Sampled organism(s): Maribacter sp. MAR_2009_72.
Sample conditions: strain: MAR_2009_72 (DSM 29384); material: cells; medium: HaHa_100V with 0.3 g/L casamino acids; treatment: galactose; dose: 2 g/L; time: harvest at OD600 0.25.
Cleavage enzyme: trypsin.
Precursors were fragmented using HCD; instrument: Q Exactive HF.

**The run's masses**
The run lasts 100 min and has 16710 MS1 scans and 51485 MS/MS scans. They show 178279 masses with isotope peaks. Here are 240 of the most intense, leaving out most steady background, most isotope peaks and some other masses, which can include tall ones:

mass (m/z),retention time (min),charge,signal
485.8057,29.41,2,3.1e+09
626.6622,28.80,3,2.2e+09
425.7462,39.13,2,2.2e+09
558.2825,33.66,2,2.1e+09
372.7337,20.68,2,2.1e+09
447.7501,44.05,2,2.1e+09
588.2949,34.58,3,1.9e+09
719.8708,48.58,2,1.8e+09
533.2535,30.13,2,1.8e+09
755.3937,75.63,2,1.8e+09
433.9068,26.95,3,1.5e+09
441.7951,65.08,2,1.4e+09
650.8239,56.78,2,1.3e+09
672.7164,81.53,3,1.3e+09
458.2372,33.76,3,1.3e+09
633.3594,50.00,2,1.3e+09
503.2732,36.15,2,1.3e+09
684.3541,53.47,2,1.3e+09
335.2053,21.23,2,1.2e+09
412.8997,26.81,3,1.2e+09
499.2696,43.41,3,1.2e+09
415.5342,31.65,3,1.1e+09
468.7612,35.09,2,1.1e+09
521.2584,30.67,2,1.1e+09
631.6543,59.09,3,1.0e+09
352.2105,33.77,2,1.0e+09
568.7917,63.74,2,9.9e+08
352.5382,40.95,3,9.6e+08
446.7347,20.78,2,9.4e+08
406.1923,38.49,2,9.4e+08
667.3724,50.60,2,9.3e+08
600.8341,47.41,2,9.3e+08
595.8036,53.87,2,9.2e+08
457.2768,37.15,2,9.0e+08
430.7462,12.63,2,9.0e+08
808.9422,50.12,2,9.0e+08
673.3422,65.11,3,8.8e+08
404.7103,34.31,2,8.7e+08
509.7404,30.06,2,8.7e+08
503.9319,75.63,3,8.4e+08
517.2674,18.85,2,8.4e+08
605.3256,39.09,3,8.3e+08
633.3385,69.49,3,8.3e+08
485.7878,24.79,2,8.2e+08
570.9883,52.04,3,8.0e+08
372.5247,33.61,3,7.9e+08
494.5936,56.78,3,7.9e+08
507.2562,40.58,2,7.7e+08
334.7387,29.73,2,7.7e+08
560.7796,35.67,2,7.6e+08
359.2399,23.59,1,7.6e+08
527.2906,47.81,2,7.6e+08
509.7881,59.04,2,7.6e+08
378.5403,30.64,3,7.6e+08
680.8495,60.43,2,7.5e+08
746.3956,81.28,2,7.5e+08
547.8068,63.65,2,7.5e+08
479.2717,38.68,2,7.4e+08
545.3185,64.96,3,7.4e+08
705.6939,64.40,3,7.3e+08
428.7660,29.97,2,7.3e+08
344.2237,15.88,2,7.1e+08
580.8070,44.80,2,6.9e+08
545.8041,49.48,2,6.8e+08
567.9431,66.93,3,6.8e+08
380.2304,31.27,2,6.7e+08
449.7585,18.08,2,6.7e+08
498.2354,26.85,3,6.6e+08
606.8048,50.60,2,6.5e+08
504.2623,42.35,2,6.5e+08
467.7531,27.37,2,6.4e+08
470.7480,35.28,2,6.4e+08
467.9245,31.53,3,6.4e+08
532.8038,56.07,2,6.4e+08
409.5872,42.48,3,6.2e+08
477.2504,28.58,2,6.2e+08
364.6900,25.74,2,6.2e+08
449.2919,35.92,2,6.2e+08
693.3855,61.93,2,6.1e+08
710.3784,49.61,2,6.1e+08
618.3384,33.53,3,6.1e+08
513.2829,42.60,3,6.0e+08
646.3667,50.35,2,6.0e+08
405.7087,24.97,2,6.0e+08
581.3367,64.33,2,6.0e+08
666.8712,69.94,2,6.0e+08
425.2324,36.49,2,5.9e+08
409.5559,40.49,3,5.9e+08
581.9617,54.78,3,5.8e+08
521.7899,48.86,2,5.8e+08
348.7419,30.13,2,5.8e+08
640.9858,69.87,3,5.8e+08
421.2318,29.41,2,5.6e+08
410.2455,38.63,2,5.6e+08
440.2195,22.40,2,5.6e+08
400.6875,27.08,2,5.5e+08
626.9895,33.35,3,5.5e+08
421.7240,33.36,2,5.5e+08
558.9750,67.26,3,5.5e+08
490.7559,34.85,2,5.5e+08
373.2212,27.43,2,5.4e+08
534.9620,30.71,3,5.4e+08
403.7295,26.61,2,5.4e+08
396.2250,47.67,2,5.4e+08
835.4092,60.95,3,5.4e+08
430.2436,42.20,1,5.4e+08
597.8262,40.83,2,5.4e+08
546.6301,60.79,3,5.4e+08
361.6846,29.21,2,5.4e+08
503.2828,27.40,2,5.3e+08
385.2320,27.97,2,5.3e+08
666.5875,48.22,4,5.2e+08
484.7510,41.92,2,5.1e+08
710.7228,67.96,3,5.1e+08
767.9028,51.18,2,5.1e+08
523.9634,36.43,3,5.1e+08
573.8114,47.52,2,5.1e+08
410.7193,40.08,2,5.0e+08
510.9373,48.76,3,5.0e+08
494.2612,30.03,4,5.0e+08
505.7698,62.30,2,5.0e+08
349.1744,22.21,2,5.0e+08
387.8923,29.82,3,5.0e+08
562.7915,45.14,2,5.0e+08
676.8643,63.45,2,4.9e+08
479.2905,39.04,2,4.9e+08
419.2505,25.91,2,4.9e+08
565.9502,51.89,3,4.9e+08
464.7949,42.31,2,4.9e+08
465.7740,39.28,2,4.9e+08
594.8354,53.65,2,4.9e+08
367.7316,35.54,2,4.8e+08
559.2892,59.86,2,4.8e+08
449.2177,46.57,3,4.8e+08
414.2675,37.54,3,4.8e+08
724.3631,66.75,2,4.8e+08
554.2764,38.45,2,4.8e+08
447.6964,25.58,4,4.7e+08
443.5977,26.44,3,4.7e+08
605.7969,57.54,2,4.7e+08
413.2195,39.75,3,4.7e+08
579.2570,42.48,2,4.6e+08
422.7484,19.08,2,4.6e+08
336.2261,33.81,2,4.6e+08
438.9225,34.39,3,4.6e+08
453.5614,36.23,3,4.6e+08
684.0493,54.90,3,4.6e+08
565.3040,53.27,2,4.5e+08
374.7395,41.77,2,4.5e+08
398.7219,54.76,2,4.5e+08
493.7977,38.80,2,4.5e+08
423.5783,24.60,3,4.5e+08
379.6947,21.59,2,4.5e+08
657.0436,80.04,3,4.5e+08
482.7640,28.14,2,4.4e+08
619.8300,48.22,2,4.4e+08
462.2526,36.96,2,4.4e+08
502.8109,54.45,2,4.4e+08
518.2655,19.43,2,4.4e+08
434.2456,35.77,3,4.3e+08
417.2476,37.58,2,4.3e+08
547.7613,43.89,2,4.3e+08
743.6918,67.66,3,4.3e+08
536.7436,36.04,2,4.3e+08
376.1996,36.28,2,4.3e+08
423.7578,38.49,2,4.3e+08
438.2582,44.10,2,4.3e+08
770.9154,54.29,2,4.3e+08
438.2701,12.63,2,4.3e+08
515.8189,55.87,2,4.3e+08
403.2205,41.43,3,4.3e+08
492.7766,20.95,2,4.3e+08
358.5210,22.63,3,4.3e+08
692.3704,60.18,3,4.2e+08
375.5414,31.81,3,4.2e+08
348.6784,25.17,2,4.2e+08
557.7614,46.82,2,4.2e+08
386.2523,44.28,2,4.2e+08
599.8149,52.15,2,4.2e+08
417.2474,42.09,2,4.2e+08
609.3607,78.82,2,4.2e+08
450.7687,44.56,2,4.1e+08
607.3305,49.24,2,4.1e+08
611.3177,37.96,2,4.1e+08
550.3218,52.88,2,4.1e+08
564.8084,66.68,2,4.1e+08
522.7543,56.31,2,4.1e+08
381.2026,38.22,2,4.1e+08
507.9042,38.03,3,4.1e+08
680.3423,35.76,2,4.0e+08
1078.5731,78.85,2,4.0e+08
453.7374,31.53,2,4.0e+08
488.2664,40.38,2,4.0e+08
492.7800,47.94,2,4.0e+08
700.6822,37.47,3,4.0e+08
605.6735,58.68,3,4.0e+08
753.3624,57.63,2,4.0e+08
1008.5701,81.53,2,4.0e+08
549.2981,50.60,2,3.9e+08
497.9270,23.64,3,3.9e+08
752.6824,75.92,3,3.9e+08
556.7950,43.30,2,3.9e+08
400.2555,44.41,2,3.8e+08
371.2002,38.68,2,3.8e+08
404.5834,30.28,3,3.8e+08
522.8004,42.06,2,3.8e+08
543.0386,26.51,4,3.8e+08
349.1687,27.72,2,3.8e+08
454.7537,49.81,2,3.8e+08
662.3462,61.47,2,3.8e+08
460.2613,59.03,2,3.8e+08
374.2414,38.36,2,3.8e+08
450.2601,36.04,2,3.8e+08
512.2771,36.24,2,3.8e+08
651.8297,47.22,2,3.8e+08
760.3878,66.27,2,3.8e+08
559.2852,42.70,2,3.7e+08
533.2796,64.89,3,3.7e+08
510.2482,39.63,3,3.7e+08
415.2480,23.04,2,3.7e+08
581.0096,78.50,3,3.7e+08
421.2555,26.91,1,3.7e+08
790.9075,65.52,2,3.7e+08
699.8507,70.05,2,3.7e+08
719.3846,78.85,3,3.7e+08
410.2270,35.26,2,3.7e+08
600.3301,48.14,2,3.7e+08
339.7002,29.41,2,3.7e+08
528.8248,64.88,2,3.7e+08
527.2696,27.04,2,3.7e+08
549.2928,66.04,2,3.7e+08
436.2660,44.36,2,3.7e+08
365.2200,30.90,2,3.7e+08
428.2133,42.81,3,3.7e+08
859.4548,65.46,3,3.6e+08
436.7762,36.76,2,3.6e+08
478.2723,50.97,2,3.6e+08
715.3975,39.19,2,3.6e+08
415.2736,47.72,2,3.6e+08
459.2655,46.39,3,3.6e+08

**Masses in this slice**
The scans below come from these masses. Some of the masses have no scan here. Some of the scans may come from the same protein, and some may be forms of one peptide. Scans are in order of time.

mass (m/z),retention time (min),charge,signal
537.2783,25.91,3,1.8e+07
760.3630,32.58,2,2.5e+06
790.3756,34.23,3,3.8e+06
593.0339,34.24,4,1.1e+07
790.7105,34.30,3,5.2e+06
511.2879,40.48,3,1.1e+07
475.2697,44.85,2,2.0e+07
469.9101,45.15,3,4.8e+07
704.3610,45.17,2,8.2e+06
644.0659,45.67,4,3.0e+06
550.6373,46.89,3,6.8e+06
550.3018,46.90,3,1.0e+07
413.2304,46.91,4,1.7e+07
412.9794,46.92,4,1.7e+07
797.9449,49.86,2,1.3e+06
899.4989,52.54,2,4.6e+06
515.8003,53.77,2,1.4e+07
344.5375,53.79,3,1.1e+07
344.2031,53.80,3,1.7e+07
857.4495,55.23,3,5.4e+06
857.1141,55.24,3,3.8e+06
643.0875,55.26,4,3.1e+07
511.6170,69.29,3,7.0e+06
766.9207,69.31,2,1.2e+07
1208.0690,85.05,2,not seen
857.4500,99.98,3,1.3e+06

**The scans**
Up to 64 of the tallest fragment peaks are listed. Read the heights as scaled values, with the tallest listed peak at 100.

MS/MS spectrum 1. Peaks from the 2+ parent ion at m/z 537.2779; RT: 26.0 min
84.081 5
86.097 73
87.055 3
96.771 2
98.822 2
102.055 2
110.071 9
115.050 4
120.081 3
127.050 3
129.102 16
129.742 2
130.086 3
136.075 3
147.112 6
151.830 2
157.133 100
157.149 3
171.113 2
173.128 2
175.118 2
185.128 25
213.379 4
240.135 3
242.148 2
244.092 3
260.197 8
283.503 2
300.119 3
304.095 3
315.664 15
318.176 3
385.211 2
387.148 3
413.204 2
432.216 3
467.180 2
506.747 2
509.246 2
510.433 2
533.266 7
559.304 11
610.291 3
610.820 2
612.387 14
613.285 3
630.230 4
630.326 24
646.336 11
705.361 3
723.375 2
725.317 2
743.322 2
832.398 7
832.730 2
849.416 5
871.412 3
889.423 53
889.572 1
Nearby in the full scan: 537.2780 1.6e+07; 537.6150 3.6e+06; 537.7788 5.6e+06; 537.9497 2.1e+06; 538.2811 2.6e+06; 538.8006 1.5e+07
ID: AIGGESPSDIK [70%]; or ALGGESPSDIK [25%]
Leucine and isoleucine cannot be told apart here.
Protein: LysM domain-containing protein (SAMN05192540_0070, A0A1H4J1T8, Maribacter dokdonensis)
Ions assigned under the best match: 147.112 -> y(1); 260.197 -> y(2); 559.304 -> y(5); 646.336 -> y(6); 832.398 -> y(8); 889.423 -> y(9); 185.128 -> b(2); 242.148 -> b(3); 129.102 -> y(1)-H2O; 130.086 -> y(1)-NH3; 871.412 -> y(9)-H2O; 157.133 -> a(2); 87.055 -> int(GG-CO); 115.050 -> int(GG); 171.113 -> int(IG); 244.092 -> int(GGE); 300.119 -> int(PSD); 387.148 -> int(SPSD); 413.204 -> int(PSDI); 84.081 -> immonium K-NH3; 86.097 -> immonium L/I; 102.055 -> immonium E
Likely also present: GNTVHTIGSLPTNGNK/3 at m/z 537.28, with 318.176 -> y(3); 432.216 -> y(4); 509.246 -> b(5); 533.266 -> y(5); 610.291 -> b(6); 723.375 -> b(7)

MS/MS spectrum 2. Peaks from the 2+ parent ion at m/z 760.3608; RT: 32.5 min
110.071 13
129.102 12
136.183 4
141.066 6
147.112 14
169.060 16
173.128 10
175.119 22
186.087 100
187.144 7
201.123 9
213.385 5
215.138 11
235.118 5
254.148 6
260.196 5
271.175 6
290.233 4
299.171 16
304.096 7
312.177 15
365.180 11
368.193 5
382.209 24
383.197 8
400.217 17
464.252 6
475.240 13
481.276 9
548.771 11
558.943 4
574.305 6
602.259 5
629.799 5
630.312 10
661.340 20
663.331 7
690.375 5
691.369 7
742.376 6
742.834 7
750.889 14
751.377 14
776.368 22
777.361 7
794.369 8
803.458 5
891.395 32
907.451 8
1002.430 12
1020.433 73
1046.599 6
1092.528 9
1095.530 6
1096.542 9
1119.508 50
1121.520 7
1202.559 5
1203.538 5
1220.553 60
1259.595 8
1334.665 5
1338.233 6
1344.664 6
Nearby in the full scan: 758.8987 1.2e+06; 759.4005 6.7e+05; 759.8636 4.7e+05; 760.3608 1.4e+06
ID: ANITVEDDSVYHR picked at isotope +1 [99%]
Protein: LysM domain-containing protein (SAMN05192540_0070, A0A1H4J1T8, Maribacter dokdonensis)
Ions assigned: 175.119 -> y(1); 312.177 -> y(2); 475.240 -> y(3); 574.305 -> y(4); 661.340 -> y(5); 776.368 -> y(6); 891.395 -> y(7); 1020.433 -> y(8); 1119.508 -> y(9); 1220.553 -> y(10); 186.087 -> b(2); 299.171 -> b(3); 400.217 -> b(4); 1002.430 -> y(8)-H2O; 169.060 -> b(2)-NH3; 382.209 -> b(4)-H2O; 481.276 -> b(5)-H2O; 271.175 -> a(3); 173.128 -> int(TV-CO); 187.144 -> int(IT-CO); 201.123 -> int(TV); 215.138 -> int(IT); 110.071 -> immonium H

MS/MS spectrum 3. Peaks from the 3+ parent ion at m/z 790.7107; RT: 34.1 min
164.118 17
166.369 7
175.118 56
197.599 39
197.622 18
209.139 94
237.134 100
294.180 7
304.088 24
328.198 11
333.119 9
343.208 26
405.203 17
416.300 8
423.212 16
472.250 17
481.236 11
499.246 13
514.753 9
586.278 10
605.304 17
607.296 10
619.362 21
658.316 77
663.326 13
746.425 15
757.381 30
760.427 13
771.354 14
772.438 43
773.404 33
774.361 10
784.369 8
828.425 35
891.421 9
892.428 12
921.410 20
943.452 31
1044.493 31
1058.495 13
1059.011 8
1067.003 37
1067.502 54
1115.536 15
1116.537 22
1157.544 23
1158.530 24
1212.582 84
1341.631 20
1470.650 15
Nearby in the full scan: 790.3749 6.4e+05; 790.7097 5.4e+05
ID: HVWYANKEEPATDAVGEEPAR picked at isotope +1 [99%]
Ions assigned: 175.118 -> y(1); 343.208 -> y(3); 472.250 -> y(4); 658.316 -> y(6); 757.381 -> y(7); 828.425 -> y(8); 943.452 -> y(9); 1044.493 -> y(10); 1115.536 -> y(11); 1212.582 -> y(12); 1341.631 -> y(13); 1470.650 -> y(14); 892.428 -> y(17) 2+; 1067.003 -> y(19) 2+; 1116.537 -> y(20) 2+; 237.134 -> b(2); 423.212 -> b(3); 586.278 -> b(4); 771.354 -> b(6); 514.753 -> b(8) 2+; 1157.544 -> b(9); 663.326 -> b(11) 2+; 1058.495 -> y(19)-NH3 2+; 405.203 -> b(3)-H2O; 209.139 -> a(2); 784.369 -> precursor-H2O 3+; 1067.502 -> y(19) 2+ M+1

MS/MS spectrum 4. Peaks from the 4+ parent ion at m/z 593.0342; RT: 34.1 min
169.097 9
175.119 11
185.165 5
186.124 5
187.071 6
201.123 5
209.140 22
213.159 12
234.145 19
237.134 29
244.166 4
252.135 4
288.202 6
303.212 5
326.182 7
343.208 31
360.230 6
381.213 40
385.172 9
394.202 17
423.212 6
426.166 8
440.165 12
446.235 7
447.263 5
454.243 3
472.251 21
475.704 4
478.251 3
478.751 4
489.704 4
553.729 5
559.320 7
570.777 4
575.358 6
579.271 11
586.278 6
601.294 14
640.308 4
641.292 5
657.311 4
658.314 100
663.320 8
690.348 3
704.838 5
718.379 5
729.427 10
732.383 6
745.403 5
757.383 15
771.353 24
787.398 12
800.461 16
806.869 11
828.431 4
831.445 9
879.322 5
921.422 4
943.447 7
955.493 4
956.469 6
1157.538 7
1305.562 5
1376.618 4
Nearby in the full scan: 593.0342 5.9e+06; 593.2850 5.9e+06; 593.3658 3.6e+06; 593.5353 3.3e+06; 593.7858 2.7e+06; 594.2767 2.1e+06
ID: HVWYANKEEPATDAVGEEPAR [99%]
Ions assigned: 175.119 -> y(1); 343.208 -> y(3); 472.251 -> y(4); 601.294 -> y(5); 658.314 -> y(6); 757.383 -> y(7); 943.447 -> y(9); 237.134 -> b(2); 423.212 -> b(3); 586.278 -> b(4); 657.311 -> b(5); 771.353 -> b(6); 1157.538 -> b(9); 579.271 -> b(9) 2+; 663.320 -> b(11) 2+; 806.869 -> b(14) 2+; 326.182 -> y(3)-NH3; 454.243 -> y(4)-H2O; 640.308 -> y(6)-H2O; 641.292 -> y(6)-NH3; 704.838 -> b(12)-H2O 2+; 209.140 -> a(2); 169.097 -> int(PA); 187.071 -> int(DA); 385.172 -> int(PATD)

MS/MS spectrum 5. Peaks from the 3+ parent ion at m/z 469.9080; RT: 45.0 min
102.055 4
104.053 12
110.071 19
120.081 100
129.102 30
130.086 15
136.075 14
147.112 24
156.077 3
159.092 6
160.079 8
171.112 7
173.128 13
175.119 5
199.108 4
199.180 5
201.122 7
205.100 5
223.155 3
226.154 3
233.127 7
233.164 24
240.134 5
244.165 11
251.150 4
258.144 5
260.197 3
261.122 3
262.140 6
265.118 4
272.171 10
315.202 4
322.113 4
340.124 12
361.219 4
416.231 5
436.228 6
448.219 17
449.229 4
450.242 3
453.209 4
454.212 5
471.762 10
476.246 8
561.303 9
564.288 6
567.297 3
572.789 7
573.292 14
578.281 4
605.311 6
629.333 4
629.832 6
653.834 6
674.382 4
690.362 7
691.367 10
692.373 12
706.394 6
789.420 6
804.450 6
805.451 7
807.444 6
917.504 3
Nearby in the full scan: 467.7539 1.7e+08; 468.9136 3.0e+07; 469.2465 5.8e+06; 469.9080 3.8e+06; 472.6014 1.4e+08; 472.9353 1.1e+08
ID: TPYEKDLIWDK [99%]
Protein: LysM domain-containing protein (SAMN05192540_0070, A0A1H4J1T8, Maribacter dokdonensis)
Ions assigned: 147.112 -> y(1); 262.140 -> y(2); 448.219 -> y(3); 561.303 -> y(4); 674.382 -> y(5); 789.420 -> y(6); 917.504 -> y(7); 605.311 -> y(9) 2+; 653.834 -> y(10) 2+; 436.228 -> y(10) 3+; 199.108 -> b(2); 129.102 -> y(1)-H2O; 130.086 -> y(1)-NH3; 171.112 -> a(2); 102.055 -> immonium E; 136.075 -> immonium Y; 159.092 -> immonium W

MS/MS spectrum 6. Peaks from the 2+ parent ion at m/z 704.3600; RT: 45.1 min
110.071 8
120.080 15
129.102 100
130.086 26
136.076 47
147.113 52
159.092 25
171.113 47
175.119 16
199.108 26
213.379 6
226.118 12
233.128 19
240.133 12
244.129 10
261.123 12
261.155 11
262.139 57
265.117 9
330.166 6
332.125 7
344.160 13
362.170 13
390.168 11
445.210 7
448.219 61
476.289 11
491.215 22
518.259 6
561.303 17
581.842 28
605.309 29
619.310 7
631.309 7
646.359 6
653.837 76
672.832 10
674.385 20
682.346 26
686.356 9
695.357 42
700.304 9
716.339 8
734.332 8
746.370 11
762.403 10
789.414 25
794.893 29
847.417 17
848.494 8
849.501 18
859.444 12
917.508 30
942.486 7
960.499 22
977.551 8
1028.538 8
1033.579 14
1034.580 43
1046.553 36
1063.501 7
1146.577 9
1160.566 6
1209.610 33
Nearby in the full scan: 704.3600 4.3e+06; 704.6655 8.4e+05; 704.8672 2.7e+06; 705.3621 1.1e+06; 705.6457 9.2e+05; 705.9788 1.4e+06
The same neutral mass as scan 5, at another charge and at about the same time. Recurring here: scan 5's y(2), y(3), y(4), y(5), y(6), y(7), y(9) 2+ and y(10) 2+.
ID: TPYEKDLIWDK [99%]
Protein: LysM domain-containing protein (SAMN05192540_0070, A0A1H4J1T8, Maribacter dokdonensis)
Ions assigned: 147.113 -> y(1); 262.139 -> y(2); 448.219 -> y(3); 561.303 -> y(4); 674.385 -> y(5); 789.414 -> y(6); 917.508 -> y(7); 1046.553 -> y(8); 1209.610 -> y(9); 605.309 -> y(9) 2+; 653.837 -> y(10) 2+; 199.108 -> b(2); 362.170 -> b(3); 491.215 -> b(4); 619.310 -> b(5); 734.332 -> b(6); 847.417 -> b(7); 960.499 -> b(8); 1146.577 -> b(9); 631.309 -> b(10) 2+; 129.102 -> y(1)-H2O; 130.086 -> y(1)-NH3; 244.129 -> y(2)-H2O; 1028.538 -> y(8)-H2O; 344.160 -> b(3)-H2O; 942.486 -> b(8)-H2O; 171.113 -> a(2); 695.357 -> precursor-H2O 2+; 233.128 -> int(PY-CO); 261.123 -> int(PY); 390.168 -> int(PYE); 518.259 -> int(PYEK); 746.370 -> int(PYEKDL); 136.076 -> immonium Y; 159.092 -> immonium W

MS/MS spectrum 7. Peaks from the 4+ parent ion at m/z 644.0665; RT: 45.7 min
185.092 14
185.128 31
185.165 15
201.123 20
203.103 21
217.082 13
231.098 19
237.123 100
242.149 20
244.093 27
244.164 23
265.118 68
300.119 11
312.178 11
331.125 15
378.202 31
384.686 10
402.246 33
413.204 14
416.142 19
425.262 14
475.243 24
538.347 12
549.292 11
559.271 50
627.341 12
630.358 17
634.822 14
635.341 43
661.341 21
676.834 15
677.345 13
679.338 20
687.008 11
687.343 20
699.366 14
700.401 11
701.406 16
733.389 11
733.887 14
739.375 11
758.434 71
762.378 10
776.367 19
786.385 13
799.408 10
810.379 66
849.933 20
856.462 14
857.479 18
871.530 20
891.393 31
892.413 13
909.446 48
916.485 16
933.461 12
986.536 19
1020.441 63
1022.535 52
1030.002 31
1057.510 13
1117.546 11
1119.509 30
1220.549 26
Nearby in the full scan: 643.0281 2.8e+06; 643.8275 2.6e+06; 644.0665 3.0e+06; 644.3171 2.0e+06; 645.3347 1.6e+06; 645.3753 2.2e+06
ID: AIGGESPSDIKANITVEDDSVYHR [65%]; or ALGGESPSDIKANITVEDDSVYHR [25%]
Leucine and isoleucine cannot be told apart here.
Protein: LysM domain-containing protein (SAMN05192540_0070, A0A1H4J1T8, Maribacter dokdonensis)
Ions assigned under the best match: 312.178 -> y(2); 475.243 -> y(3); 661.341 -> y(5); 776.367 -> y(6); 891.393 -> y(7); 1020.441 -> y(8); 1119.509 -> y(9); 1220.549 -> y(10); 1030.002 -> y(18) 2+; 687.008 -> y(18) 3+; 185.128 -> b(2); 242.149 -> b(3); 677.345 -> b(14) 2+; 244.093 -> int(GGE); 300.119 -> int(PSD); 331.125 -> int(GGES); 413.204 -> int(PSDI); 687.343 -> y(18) 3+ M+1

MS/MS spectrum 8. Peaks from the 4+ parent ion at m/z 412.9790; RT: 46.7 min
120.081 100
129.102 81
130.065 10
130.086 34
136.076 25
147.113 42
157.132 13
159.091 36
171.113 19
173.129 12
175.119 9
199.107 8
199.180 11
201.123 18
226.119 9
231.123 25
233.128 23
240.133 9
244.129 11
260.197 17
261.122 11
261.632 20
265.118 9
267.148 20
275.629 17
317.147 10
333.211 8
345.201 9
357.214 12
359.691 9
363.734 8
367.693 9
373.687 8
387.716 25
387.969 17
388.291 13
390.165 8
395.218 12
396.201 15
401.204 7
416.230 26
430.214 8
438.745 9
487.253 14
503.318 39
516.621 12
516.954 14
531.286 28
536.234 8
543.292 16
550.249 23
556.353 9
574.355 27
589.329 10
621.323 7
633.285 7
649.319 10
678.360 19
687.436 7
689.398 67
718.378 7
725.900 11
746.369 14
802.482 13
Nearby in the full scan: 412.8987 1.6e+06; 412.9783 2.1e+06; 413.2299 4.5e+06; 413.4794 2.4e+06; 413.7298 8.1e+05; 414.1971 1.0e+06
Relative to scan 6, the neutral mass is about 241.18 Da heavier. Shared peaks include that scan's b(2) and y(1). Shifted by that mass, divided by the ion's charge: that scan's y(2) to 503.318 (y(4) here), y(3) to 689.398 (y(5) here), y(4) to 802.482 (y(6) here), y(9) 2+ to 725.900 (y(11) 2+ here).
ID: TPYEKDLIWDKIK [99%]
Protein: LysM domain-containing protein (SAMN05192540_0070, A0A1H4J1T8, Maribacter dokdonensis)
Ions assigned: 147.113 -> y(1); 260.197 -> y(2); 388.291 -> y(3); 503.318 -> y(4); 689.398 -> y(5); 345.201 -> y(5) 2+; 802.482 -> y(6); 725.900 -> y(11) 2+; 516.621 -> y(12) 3+; 387.716 -> y(12) 4+; 199.107 -> b(2); 129.102 -> y(1)-H2O; 130.086 -> y(1)-NH3; 171.113 -> a(2); 357.214 -> int(KDL); 390.165 -> int(PYE); 536.234 -> int(YEKD); 543.292 -> int(IWDK); 633.285 -> int(PYEKD); 746.369 -> int(PYEKDL); 136.076 -> immonium Y; 159.091 -> immonium W; 387.969 -> y(12) 4+ M+1; 516.954 -> y(12) 3+ M+1
Likely also present: HFQHLAGISVK/3 at m/z 412.90, with 333.211 -> y(3); 550.249 -> b(4); 574.355 -> y(6); 687.436 -> y(7)

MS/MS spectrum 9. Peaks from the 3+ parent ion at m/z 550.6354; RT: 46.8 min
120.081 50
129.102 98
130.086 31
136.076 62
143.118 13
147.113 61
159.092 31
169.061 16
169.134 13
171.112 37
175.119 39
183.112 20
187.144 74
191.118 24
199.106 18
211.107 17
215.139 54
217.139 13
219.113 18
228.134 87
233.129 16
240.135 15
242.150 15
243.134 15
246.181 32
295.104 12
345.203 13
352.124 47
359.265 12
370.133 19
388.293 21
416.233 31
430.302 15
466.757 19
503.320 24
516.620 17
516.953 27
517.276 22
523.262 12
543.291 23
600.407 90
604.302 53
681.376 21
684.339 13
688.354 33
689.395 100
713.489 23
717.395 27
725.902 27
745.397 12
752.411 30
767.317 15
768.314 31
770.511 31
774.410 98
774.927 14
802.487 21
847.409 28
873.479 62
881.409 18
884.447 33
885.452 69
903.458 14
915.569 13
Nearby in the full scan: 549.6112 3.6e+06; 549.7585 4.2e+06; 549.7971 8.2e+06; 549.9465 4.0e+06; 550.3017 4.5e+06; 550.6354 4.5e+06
ID: TPYEKDLIWDKIK picked at isotope +1 [99%]
Protein: LysM domain-containing protein (SAMN05192540_0070, A0A1H4J1T8, Maribacter dokdonensis)
Ions assigned: 147.113 -> y(1); 388.293 -> y(3); 503.320 -> y(4); 689.395 -> y(5); 345.203 -> y(5) 2+; 802.487 -> y(6); 915.569 -> y(7); 725.902 -> y(11) 2+; 516.620 -> y(12) 3+; 199.106 -> b(2); 129.102 -> y(1)-H2O; 130.086 -> y(1)-NH3; 717.395 -> y(11)-NH3 2+; 171.112 -> a(2); 543.291 -> int(IWDK); 136.076 -> immonium Y; 159.092 -> immonium W; 516.953 -> y(12) 3+ M+1

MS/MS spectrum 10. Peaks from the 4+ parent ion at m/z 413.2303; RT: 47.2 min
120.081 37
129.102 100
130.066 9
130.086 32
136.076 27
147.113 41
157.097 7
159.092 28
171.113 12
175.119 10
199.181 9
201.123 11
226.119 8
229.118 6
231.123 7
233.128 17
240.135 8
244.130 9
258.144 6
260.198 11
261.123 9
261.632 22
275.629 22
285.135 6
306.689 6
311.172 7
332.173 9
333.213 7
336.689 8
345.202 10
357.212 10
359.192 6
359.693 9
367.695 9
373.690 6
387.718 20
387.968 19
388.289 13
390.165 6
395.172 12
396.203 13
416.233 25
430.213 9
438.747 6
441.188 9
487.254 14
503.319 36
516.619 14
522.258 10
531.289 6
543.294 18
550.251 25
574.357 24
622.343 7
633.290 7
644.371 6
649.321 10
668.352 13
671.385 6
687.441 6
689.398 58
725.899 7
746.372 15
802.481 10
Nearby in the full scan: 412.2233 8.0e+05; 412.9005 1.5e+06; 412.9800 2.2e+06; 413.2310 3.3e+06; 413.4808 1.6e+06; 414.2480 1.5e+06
ID: TPYEKDLIWDKIK picked at isotope +1 [99%]
Protein: LysM domain-containing protein (SAMN05192540_0070, A0A1H4J1T8, Maribacter dokdonensis)
Ions assigned: 147.113 -> y(1); 260.198 -> y(2); 388.289 -> y(3); 503.319 -> y(4); 689.398 -> y(5); 345.202 -> y(5) 2+; 802.481 -> y(6); 644.371 -> y(10) 2+; 725.899 -> y(11) 2+; 516.619 -> y(12) 3+; 387.718 -> y(12) 4+; 129.102 -> y(1)-H2O; 130.086 -> y(1)-NH3; 671.385 -> y(5)-H2O; 336.689 -> y(5)-NH3 2+; 171.113 -> a(2); 357.212 -> int(KDL); 390.165 -> int(PYE); 543.294 -> int(IWDK); 633.290 -> int(PYEKD); 746.372 -> int(PYEKDL); 136.076 -> immonium Y; 159.092 -> immonium W; 387.968 -> y(12) 4+ M+1

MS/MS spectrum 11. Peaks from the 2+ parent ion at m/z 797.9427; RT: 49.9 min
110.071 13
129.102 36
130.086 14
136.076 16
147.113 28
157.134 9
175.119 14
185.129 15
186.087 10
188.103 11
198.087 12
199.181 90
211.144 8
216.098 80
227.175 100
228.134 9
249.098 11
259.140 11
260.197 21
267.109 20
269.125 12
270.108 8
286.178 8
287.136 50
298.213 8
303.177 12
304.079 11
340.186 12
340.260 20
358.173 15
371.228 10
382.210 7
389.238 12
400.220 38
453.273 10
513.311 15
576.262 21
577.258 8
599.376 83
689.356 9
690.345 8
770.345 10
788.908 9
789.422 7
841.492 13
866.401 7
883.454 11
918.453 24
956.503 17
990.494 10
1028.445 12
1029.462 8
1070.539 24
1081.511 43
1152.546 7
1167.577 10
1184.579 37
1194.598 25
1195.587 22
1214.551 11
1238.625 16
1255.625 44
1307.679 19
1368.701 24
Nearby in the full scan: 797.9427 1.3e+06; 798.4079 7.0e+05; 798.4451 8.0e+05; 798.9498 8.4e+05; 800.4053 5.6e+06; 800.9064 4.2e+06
ID: LIIANNDNQPLEIK [99%]
Ions assigned: 147.113 -> y(1); 260.197 -> y(2); 389.238 -> y(3); 599.376 -> y(5); 956.503 -> y(8); 1070.539 -> y(9); 1184.579 -> y(10); 1255.625 -> y(11); 1368.701 -> y(12); 227.175 -> b(2); 340.260 -> b(3); 129.102 -> y(1)-H2O; 130.086 -> y(1)-NH3; 371.228 -> y(3)-H2O; 1167.577 -> y(10)-NH3; 199.181 -> a(2); 789.422 -> precursor-NH3 2+; 157.134 -> int(IA-CO); 185.129 -> int(IA); 186.087 -> int(AN); 211.144 -> int(PL); 298.213 -> int(IIA); 340.186 -> int(PLE); 453.273 -> int(PLEI)

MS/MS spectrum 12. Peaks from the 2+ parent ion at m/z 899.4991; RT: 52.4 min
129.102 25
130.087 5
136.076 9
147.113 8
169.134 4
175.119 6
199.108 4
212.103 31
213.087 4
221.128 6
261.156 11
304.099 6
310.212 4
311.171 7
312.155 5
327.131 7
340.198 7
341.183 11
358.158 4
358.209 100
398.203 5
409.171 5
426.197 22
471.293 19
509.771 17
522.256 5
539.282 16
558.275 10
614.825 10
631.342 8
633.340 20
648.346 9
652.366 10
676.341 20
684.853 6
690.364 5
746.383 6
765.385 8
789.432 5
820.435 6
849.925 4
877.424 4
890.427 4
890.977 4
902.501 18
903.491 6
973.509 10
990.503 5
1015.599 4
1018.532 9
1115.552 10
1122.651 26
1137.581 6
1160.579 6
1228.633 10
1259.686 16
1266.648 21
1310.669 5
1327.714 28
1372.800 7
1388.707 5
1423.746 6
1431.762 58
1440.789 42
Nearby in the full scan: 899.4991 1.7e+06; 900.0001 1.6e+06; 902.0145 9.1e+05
ID: NPDVIHPDQVLVIPNK [99%]
Protein: LysM domain-containing protein (SAMN05192540_0070, A0A1H4J1T8, Maribacter dokdonensis)
Ions assigned: 147.113 -> y(1); 261.156 -> y(2); 358.209 -> y(3); 471.293 -> y(4); 1122.651 -> y(10); 1372.800 -> y(12); 212.103 -> b(2); 327.131 -> b(3); 426.197 -> b(4); 539.282 -> b(5); 676.341 -> b(6); 1115.552 -> b(10); 558.275 -> b(10) 2+; 1228.633 -> b(11); 614.825 -> b(11) 2+; 1327.714 -> b(12); 1440.789 -> b(13); 129.102 -> y(1)-H2O; 130.087 -> y(1)-NH3; 340.198 -> y(3)-H2O; 341.183 -> y(3)-NH3; 409.171 -> b(4)-NH3; 522.256 -> b(5)-NH3; 1310.669 -> b(12)-NH3; 1423.746 -> b(13)-NH3; 398.203 -> a(4); 648.346 -> a(6); 890.977 -> precursor-NH3 2+; 213.087 -> int(PD); 310.212 -> int(VIP); 312.155 -> int(PDV); 652.366 -> int(PDQVLV)

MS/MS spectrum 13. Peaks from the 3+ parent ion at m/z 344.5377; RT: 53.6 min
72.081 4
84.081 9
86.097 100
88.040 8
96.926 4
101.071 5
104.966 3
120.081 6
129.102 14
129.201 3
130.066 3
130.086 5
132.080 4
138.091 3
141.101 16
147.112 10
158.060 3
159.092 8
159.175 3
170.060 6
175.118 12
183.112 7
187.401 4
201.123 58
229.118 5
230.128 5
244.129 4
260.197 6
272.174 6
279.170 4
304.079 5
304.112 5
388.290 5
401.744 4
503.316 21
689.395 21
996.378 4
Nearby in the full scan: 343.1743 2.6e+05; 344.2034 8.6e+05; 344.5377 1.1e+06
ID: DLIWDKIK picked at isotope +1 [99%]
Protein: LysM domain-containing protein (SAMN05192540_0070, A0A1H4J1T8, Maribacter dokdonensis)
Ions assigned: 147.112 -> y(1); 260.197 -> y(2); 388.290 -> y(3); 503.316 -> y(4); 689.395 -> y(5); 401.744 -> y(6) 2+; 229.118 -> b(2); 129.102 -> y(1)-H2O; 130.086 -> y(1)-NH3; 88.040 -> a(1); 201.123 -> a(2); 244.129 -> int(DK); 84.081 -> immonium K-NH3; 86.097 -> immonium L/I; 159.092 -> immonium W

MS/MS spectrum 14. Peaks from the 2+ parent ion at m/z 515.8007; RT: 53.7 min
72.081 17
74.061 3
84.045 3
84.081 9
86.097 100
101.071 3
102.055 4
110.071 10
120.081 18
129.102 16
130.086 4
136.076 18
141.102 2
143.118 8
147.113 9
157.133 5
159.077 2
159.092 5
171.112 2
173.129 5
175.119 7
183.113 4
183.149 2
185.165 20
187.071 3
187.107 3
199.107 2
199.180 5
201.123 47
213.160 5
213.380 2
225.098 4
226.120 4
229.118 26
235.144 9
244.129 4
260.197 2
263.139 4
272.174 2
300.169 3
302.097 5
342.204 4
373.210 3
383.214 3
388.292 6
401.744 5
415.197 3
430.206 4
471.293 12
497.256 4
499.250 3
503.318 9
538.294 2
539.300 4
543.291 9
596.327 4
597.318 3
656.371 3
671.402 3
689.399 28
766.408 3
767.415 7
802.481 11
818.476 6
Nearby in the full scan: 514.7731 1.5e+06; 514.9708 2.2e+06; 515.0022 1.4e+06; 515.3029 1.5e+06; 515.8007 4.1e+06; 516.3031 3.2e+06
Relative to scan 8, this peptide measures about 618.30 Da lighter. Recurring here: scan 8's y(1), y(2), y(3), y(4), y(5) and y(6).
ID: DLIWDKIK [95%]
Protein: LysM domain-containing protein (SAMN05192540_0070, A0A1H4J1T8, Maribacter dokdonensis)
Ions assigned: 147.113 -> y(1); 260.197 -> y(2); 388.292 -> y(3); 503.318 -> y(4); 689.399 -> y(5); 802.481 -> y(6); 401.744 -> y(6) 2+; 229.118 -> b(2); 342.204 -> b(3); 129.102 -> y(1)-H2O; 130.086 -> y(1)-NH3; 201.123 -> a(2); 244.129 -> int(DK); 272.174 -> int(IW-CO); 300.169 -> int(IW); 415.197 -> int(IWD); 430.206 -> int(WDK); 543.291 -> int(IWDK); 84.081 -> immonium K-NH3; 86.097 -> immonium L/I; 159.092 -> immonium W

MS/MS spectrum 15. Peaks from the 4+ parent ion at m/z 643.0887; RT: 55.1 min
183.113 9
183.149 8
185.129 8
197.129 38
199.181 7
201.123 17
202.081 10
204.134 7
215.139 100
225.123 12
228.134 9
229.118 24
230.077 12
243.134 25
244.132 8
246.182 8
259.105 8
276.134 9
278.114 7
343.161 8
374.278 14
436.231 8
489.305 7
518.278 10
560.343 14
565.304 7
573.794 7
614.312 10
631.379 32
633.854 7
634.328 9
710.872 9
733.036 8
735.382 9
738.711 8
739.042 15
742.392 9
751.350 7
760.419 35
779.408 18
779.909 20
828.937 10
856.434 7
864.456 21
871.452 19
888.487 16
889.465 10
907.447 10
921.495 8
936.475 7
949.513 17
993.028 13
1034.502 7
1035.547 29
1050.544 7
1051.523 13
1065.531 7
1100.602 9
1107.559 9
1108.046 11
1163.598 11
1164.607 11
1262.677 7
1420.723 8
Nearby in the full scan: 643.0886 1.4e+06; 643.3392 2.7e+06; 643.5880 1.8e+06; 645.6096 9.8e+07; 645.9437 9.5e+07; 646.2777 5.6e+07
ID: EIIDNSGLAVHSAVQFQEAADKVK [99%]
Ions assigned: 246.182 -> y(2); 374.278 -> y(3); 489.305 -> y(4); 560.343 -> y(5); 631.379 -> y(6); 760.419 -> y(7); 888.487 -> y(8); 1035.547 -> y(9); 518.278 -> y(9) 2+; 1163.598 -> y(10); 1262.677 -> y(11); 1420.723 -> y(13); 710.872 -> y(13) 2+; 779.408 -> y(14) 2+; 828.937 -> y(15) 2+; 864.456 -> y(16) 2+; 949.513 -> y(18) 2+; 993.028 -> y(19) 2+; 1107.559 -> y(21) 2+; 738.711 -> y(21) 3+; 243.134 -> b(2); 871.452 -> y(8)-NH3; 436.231 -> y(8)-NH3 2+; 573.794 -> y(10)-NH3 2+; 225.123 -> b(2)-H2O; 215.139 -> a(2); 185.129 -> int(LA); 201.123 -> int(ID-CO); 202.081 -> int(NS); 228.134 -> int(VQ); 229.118 -> int(ID); 230.077 -> int(DN); 244.132 -> int(DK); 259.105 -> int(NSG); 276.134 -> int(QF); 343.161 -> int(IDN); 739.042 -> y(21) 3+ M+1; 779.909 -> y(14) 2+ M+1; 1164.607 -> y(10) M+1

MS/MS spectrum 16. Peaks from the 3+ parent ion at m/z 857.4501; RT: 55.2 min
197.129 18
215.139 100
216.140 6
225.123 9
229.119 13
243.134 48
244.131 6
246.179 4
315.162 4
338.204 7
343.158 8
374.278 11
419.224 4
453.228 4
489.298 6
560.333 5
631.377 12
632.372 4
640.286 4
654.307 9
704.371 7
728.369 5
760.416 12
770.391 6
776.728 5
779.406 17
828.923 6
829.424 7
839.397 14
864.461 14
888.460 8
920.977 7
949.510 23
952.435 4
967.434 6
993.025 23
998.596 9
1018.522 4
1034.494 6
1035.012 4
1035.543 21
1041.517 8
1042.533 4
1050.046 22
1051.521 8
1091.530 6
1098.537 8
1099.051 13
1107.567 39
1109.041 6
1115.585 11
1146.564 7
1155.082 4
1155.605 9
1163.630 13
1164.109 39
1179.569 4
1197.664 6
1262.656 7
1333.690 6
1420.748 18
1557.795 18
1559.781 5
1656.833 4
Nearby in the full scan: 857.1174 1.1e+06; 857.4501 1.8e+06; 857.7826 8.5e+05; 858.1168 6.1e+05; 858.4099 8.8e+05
ID: EIIDNSGLAVHSAVQFQEAADKVK picked at isotope +1 [99%]
Ions assigned: 246.179 -> y(2); 374.278 -> y(3); 489.298 -> y(4); 560.333 -> y(5); 631.377 -> y(6); 760.416 -> y(7); 1035.543 -> y(9); 1262.656 -> y(11); 1333.690 -> y(12); 1420.748 -> y(13); 1557.795 -> y(14); 779.406 -> y(14) 2+; 828.923 -> y(15) 2+; 864.461 -> y(16) 2+; 949.510 -> y(18) 2+; 993.025 -> y(19) 2+; 1050.046 -> y(20) 2+; 1107.567 -> y(21) 2+; 1164.109 -> y(22) 2+; 243.134 -> b(2); 1098.537 -> b(21) 2+; 1018.522 -> y(9)-NH3; 1146.564 -> y(10)-NH3; 770.391 -> y(14)-H2O 2+; 1041.517 -> y(20)-NH3 2+; 1099.051 -> y(21)-NH3 2+; 1155.082 -> y(22)-H2O 2+; 1155.605 -> y(22)-NH3 2+; 225.123 -> b(2)-H2O; 338.204 -> b(3)-H2O; 453.228 -> b(4)-H2O; 654.307 -> b(6)-H2O; 215.139 -> a(2); 229.119 -> int(ID); 244.131 -> int(DK); 343.158 -> int(IDN); 829.424 -> y(15) 2+ M+1

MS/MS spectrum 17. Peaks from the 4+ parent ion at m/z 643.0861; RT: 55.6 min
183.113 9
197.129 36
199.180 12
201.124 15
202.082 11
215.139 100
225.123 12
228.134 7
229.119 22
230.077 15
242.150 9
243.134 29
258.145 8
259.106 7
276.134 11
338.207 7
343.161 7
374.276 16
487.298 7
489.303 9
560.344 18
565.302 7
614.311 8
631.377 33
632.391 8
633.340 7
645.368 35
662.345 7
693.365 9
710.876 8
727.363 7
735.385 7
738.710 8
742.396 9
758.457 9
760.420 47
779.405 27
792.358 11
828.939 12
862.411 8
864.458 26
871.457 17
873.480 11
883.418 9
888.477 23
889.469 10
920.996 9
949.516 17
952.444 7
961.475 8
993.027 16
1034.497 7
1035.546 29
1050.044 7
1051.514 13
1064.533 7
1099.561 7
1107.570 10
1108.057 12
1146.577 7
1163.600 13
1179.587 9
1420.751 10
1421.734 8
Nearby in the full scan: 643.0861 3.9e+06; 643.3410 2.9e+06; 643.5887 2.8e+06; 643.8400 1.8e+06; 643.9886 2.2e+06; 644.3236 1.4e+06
Same precursor as scan 15. Shared peaks include that scan's y(13) 2+, y(14) 2+, y(15) 2+, y(16) 2+, y(18) 2+, y(19) 2+, y(21) 2+ and y(21) 3+.
ID: EIIDNSGLAVHSAVQFQEAADKVK [99%]
Ions assigned: 374.276 -> y(3); 489.303 -> y(4); 560.344 -> y(5); 631.377 -> y(6); 760.420 -> y(7); 888.477 -> y(8); 1035.546 -> y(9); 1163.600 -> y(10); 1420.751 -> y(13); 710.876 -> y(13) 2+; 779.405 -> y(14) 2+; 828.939 -> y(15) 2+; 864.458 -> y(16) 2+; 920.996 -> y(17) 2+; 949.516 -> y(18) 2+; 633.340 -> y(18) 3+; 993.027 -> y(19) 2+; 1050.044 -> y(20) 2+; 1107.570 -> y(21) 2+; 738.710 -> y(21) 3+; 243.134 -> b(2); 871.457 -> y(8)-NH3; 1146.577 -> y(10)-NH3; 225.123 -> b(2)-H2O; 338.207 -> b(3)-H2O; 961.475 -> b(18)-NH3 2+; 215.139 -> a(2); 201.124 -> int(ID-CO); 202.082 -> int(NS); 228.134 -> int(VQ); 229.119 -> int(ID); 230.077 -> int(DN); 242.150 -> int(GLA); 258.145 -> int(SGL); 259.106 -> int(NSG); 276.134 -> int(QF); 343.161 -> int(IDN)

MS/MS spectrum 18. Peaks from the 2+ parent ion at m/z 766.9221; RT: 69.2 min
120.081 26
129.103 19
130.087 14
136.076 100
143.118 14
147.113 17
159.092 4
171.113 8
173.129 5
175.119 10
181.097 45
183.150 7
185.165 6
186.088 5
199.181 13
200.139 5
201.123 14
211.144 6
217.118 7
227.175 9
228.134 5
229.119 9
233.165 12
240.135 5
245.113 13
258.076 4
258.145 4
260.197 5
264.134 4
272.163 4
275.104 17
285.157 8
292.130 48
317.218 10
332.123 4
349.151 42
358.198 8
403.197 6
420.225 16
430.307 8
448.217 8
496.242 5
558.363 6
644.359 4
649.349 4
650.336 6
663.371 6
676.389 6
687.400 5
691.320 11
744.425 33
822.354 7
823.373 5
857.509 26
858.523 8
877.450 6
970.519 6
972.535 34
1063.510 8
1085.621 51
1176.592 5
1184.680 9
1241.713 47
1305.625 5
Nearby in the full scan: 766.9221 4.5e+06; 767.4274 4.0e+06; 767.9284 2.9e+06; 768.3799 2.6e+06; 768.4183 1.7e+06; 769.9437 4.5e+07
ID: YQGVLDLGEQLGIK [99%]
Protein: LysM domain-containing protein (SAMN05192540_0070, A0A1H4J1T8, Maribacter dokdonensis)
Ions assigned: 147.113 -> y(1); 260.197 -> y(2); 317.218 -> y(3); 430.307 -> y(4); 558.363 -> y(5); 687.400 -> y(6); 744.425 -> y(7); 857.509 -> y(8); 972.535 -> y(9); 1085.621 -> y(10); 1184.680 -> y(11); 1241.713 -> y(12); 292.130 -> b(2); 349.151 -> b(3); 448.217 -> b(4); 129.103 -> y(1)-H2O; 130.087 -> y(1)-NH3; 676.389 -> y(13)-H2O 2+; 275.104 -> b(2)-NH3; 332.123 -> b(3)-NH3; 264.134 -> a(2); 420.225 -> a(4); 143.118 -> int(LG-CO); 171.113 -> int(LG); 186.088 -> int(QG); 201.123 -> int(LD-CO); 229.119 -> int(LD); 285.157 -> int(QGV); 136.076 -> immonium Y

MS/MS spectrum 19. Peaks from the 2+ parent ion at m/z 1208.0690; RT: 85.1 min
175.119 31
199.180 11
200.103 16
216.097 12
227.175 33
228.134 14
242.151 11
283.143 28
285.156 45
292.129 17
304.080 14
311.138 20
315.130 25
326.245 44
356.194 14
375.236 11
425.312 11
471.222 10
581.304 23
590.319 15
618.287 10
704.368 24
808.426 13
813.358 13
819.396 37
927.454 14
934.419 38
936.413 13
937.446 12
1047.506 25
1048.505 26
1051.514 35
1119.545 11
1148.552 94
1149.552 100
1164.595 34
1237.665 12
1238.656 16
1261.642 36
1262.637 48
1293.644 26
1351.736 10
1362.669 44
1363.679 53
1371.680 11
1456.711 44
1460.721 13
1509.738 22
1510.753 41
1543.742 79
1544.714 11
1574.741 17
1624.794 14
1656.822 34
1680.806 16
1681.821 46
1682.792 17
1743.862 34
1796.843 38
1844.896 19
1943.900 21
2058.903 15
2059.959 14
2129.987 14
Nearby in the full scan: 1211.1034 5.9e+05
ID: GVQADFDGN[+0.9840]FTITLDDNNTSLR picked at isotope +1 [90%]
Ions assigned: 175.119 -> y(1); 375.236 -> y(3); 590.319 -> y(5); 704.368 -> y(6); 819.396 -> y(7); 934.419 -> y(8); 1047.506 -> y(9); 1148.552 -> y(10); 1261.642 -> y(11); 1362.669 -> y(12); 1509.738 -> y(13); 1624.794 -> y(14); 1681.821 -> y(15); 1796.843 -> y(16); 1943.900 -> y(17); 2058.903 -> y(18); 2129.987 -> y(19); 285.156 -> b(3); 356.194 -> b(4); 471.222 -> b(5); 618.287 -> b(6); 315.130 -> int(QAD); 1048.505 -> y(9) M+1; 1149.552 -> y(10) M+1; 1262.637 -> y(11) M+1; 1363.679 -> y(12) M+1; 1510.753 -> y(13) M+1

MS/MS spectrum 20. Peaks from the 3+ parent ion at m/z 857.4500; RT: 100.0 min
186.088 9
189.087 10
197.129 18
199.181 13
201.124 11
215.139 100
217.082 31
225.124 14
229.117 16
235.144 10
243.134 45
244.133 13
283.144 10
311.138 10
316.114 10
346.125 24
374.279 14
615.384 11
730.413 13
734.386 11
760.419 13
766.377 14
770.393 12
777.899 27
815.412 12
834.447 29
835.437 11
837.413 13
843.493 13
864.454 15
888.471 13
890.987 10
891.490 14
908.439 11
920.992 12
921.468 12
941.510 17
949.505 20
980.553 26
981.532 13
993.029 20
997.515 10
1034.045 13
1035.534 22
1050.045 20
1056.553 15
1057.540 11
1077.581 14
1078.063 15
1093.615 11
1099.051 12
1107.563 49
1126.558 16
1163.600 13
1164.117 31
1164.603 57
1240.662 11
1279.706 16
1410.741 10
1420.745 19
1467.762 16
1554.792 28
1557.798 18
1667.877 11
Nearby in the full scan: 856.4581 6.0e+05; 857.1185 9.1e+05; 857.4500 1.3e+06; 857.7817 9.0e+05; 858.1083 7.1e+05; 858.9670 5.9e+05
ID: EIIDNSGLAVHSAVQFQEAADKVK picked at isotope +1 [99%]
Ions assigned: 374.279 -> y(3); 760.419 -> y(7); 888.471 -> y(8); 1035.534 -> y(9); 1163.600 -> y(10); 1420.745 -> y(13); 1557.798 -> y(14); 864.454 -> y(16) 2+; 920.992 -> y(17) 2+; 949.505 -> y(18) 2+; 993.029 -> y(19) 2+; 1050.045 -> y(20) 2+; 1107.563 -> y(21) 2+; 1164.117 -> y(22) 2+; 243.134 -> b(2); 770.393 -> y(14)-H2O 2+; 1099.051 -> y(21)-NH3 2+; 225.124 -> b(2)-H2O; 215.139 -> a(2); 1164.603 -> y(10) M+1

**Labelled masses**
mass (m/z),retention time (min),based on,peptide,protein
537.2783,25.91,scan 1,AIGGESPSDIK (I or L uncertain),LysM domain-containing protein (A0A1H4J1T8)
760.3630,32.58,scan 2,ANITVEDDSVYHR picked at isotope +1,LysM domain-containing protein (A0A1H4J1T8)
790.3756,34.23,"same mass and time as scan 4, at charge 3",HVWYANKEEPATDAVGEEPAR,-
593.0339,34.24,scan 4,HVWYANKEEPATDAVGEEPAR,-
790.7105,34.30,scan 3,HVWYANKEEPATDAVGEEPAR picked at isotope +1,-
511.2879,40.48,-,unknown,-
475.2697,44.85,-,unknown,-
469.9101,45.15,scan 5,TPYEKDLIWDK,LysM domain-containing protein (A0A1H4J1T8)
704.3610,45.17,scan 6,TPYEKDLIWDK,LysM domain-containing protein (A0A1H4J1T8)
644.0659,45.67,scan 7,AIGGESPSDIKANITVEDDSVYHR (I or L uncertain),LysM domain-containing protein (A0A1H4J1T8)
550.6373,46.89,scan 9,TPYEKDLIWDKIK picked at isotope +1,LysM domain-containing protein (A0A1H4J1T8)
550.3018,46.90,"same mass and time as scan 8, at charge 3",TPYEKDLIWDKIK,LysM domain-containing protein (A0A1H4J1T8)
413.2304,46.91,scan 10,TPYEKDLIWDKIK picked at isotope +1,LysM domain-containing protein (A0A1H4J1T8)
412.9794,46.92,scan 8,TPYEKDLIWDKIK,LysM domain-containing protein (A0A1H4J1T8)
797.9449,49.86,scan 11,LIIANNDNQPLEIK,-
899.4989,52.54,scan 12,NPDVIHPDQVLVIPNK,LysM domain-containing protein (A0A1H4J1T8)
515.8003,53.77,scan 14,DLIWDKIK,LysM domain-containing protein (A0A1H4J1T8)
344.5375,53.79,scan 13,DLIWDKIK picked at isotope +1,LysM domain-containing protein (A0A1H4J1T8)
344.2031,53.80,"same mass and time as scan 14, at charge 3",DLIWDKIK,LysM domain-containing protein (A0A1H4J1T8)
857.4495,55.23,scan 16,EIIDNSGLAVHSAVQFQEAADKVK picked at isotope +1,-
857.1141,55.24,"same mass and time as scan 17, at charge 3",EIIDNSGLAVHSAVQFQEAADKVK,-
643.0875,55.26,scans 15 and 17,EIIDNSGLAVHSAVQFQEAADKVK,-
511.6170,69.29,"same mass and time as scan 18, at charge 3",YQGVLDLGEQLGIK,LysM domain-containing protein (A0A1H4J1T8)
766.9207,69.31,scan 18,YQGVLDLGEQLGIK,LysM domain-containing protein (A0A1H4J1T8)
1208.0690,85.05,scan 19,GVQADFDGN[+0.9840]FTITLDDNNTSLR picked at isotope +1,-
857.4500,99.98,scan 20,EIIDNSGLAVHSAVQFQEAADKVK picked at isotope +1,-

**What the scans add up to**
- Scans 1, 2, 5, 6, 7, 8, 9, 10, 12, 13, 14 and 18: 8 peptides of LysM domain-containing protein (SAMN05192540_0070, A0A1H4J1T8, Maribacter dokdonensis). These scans cover residues 7-20, 39-75 and 111-126 of its 126 residues.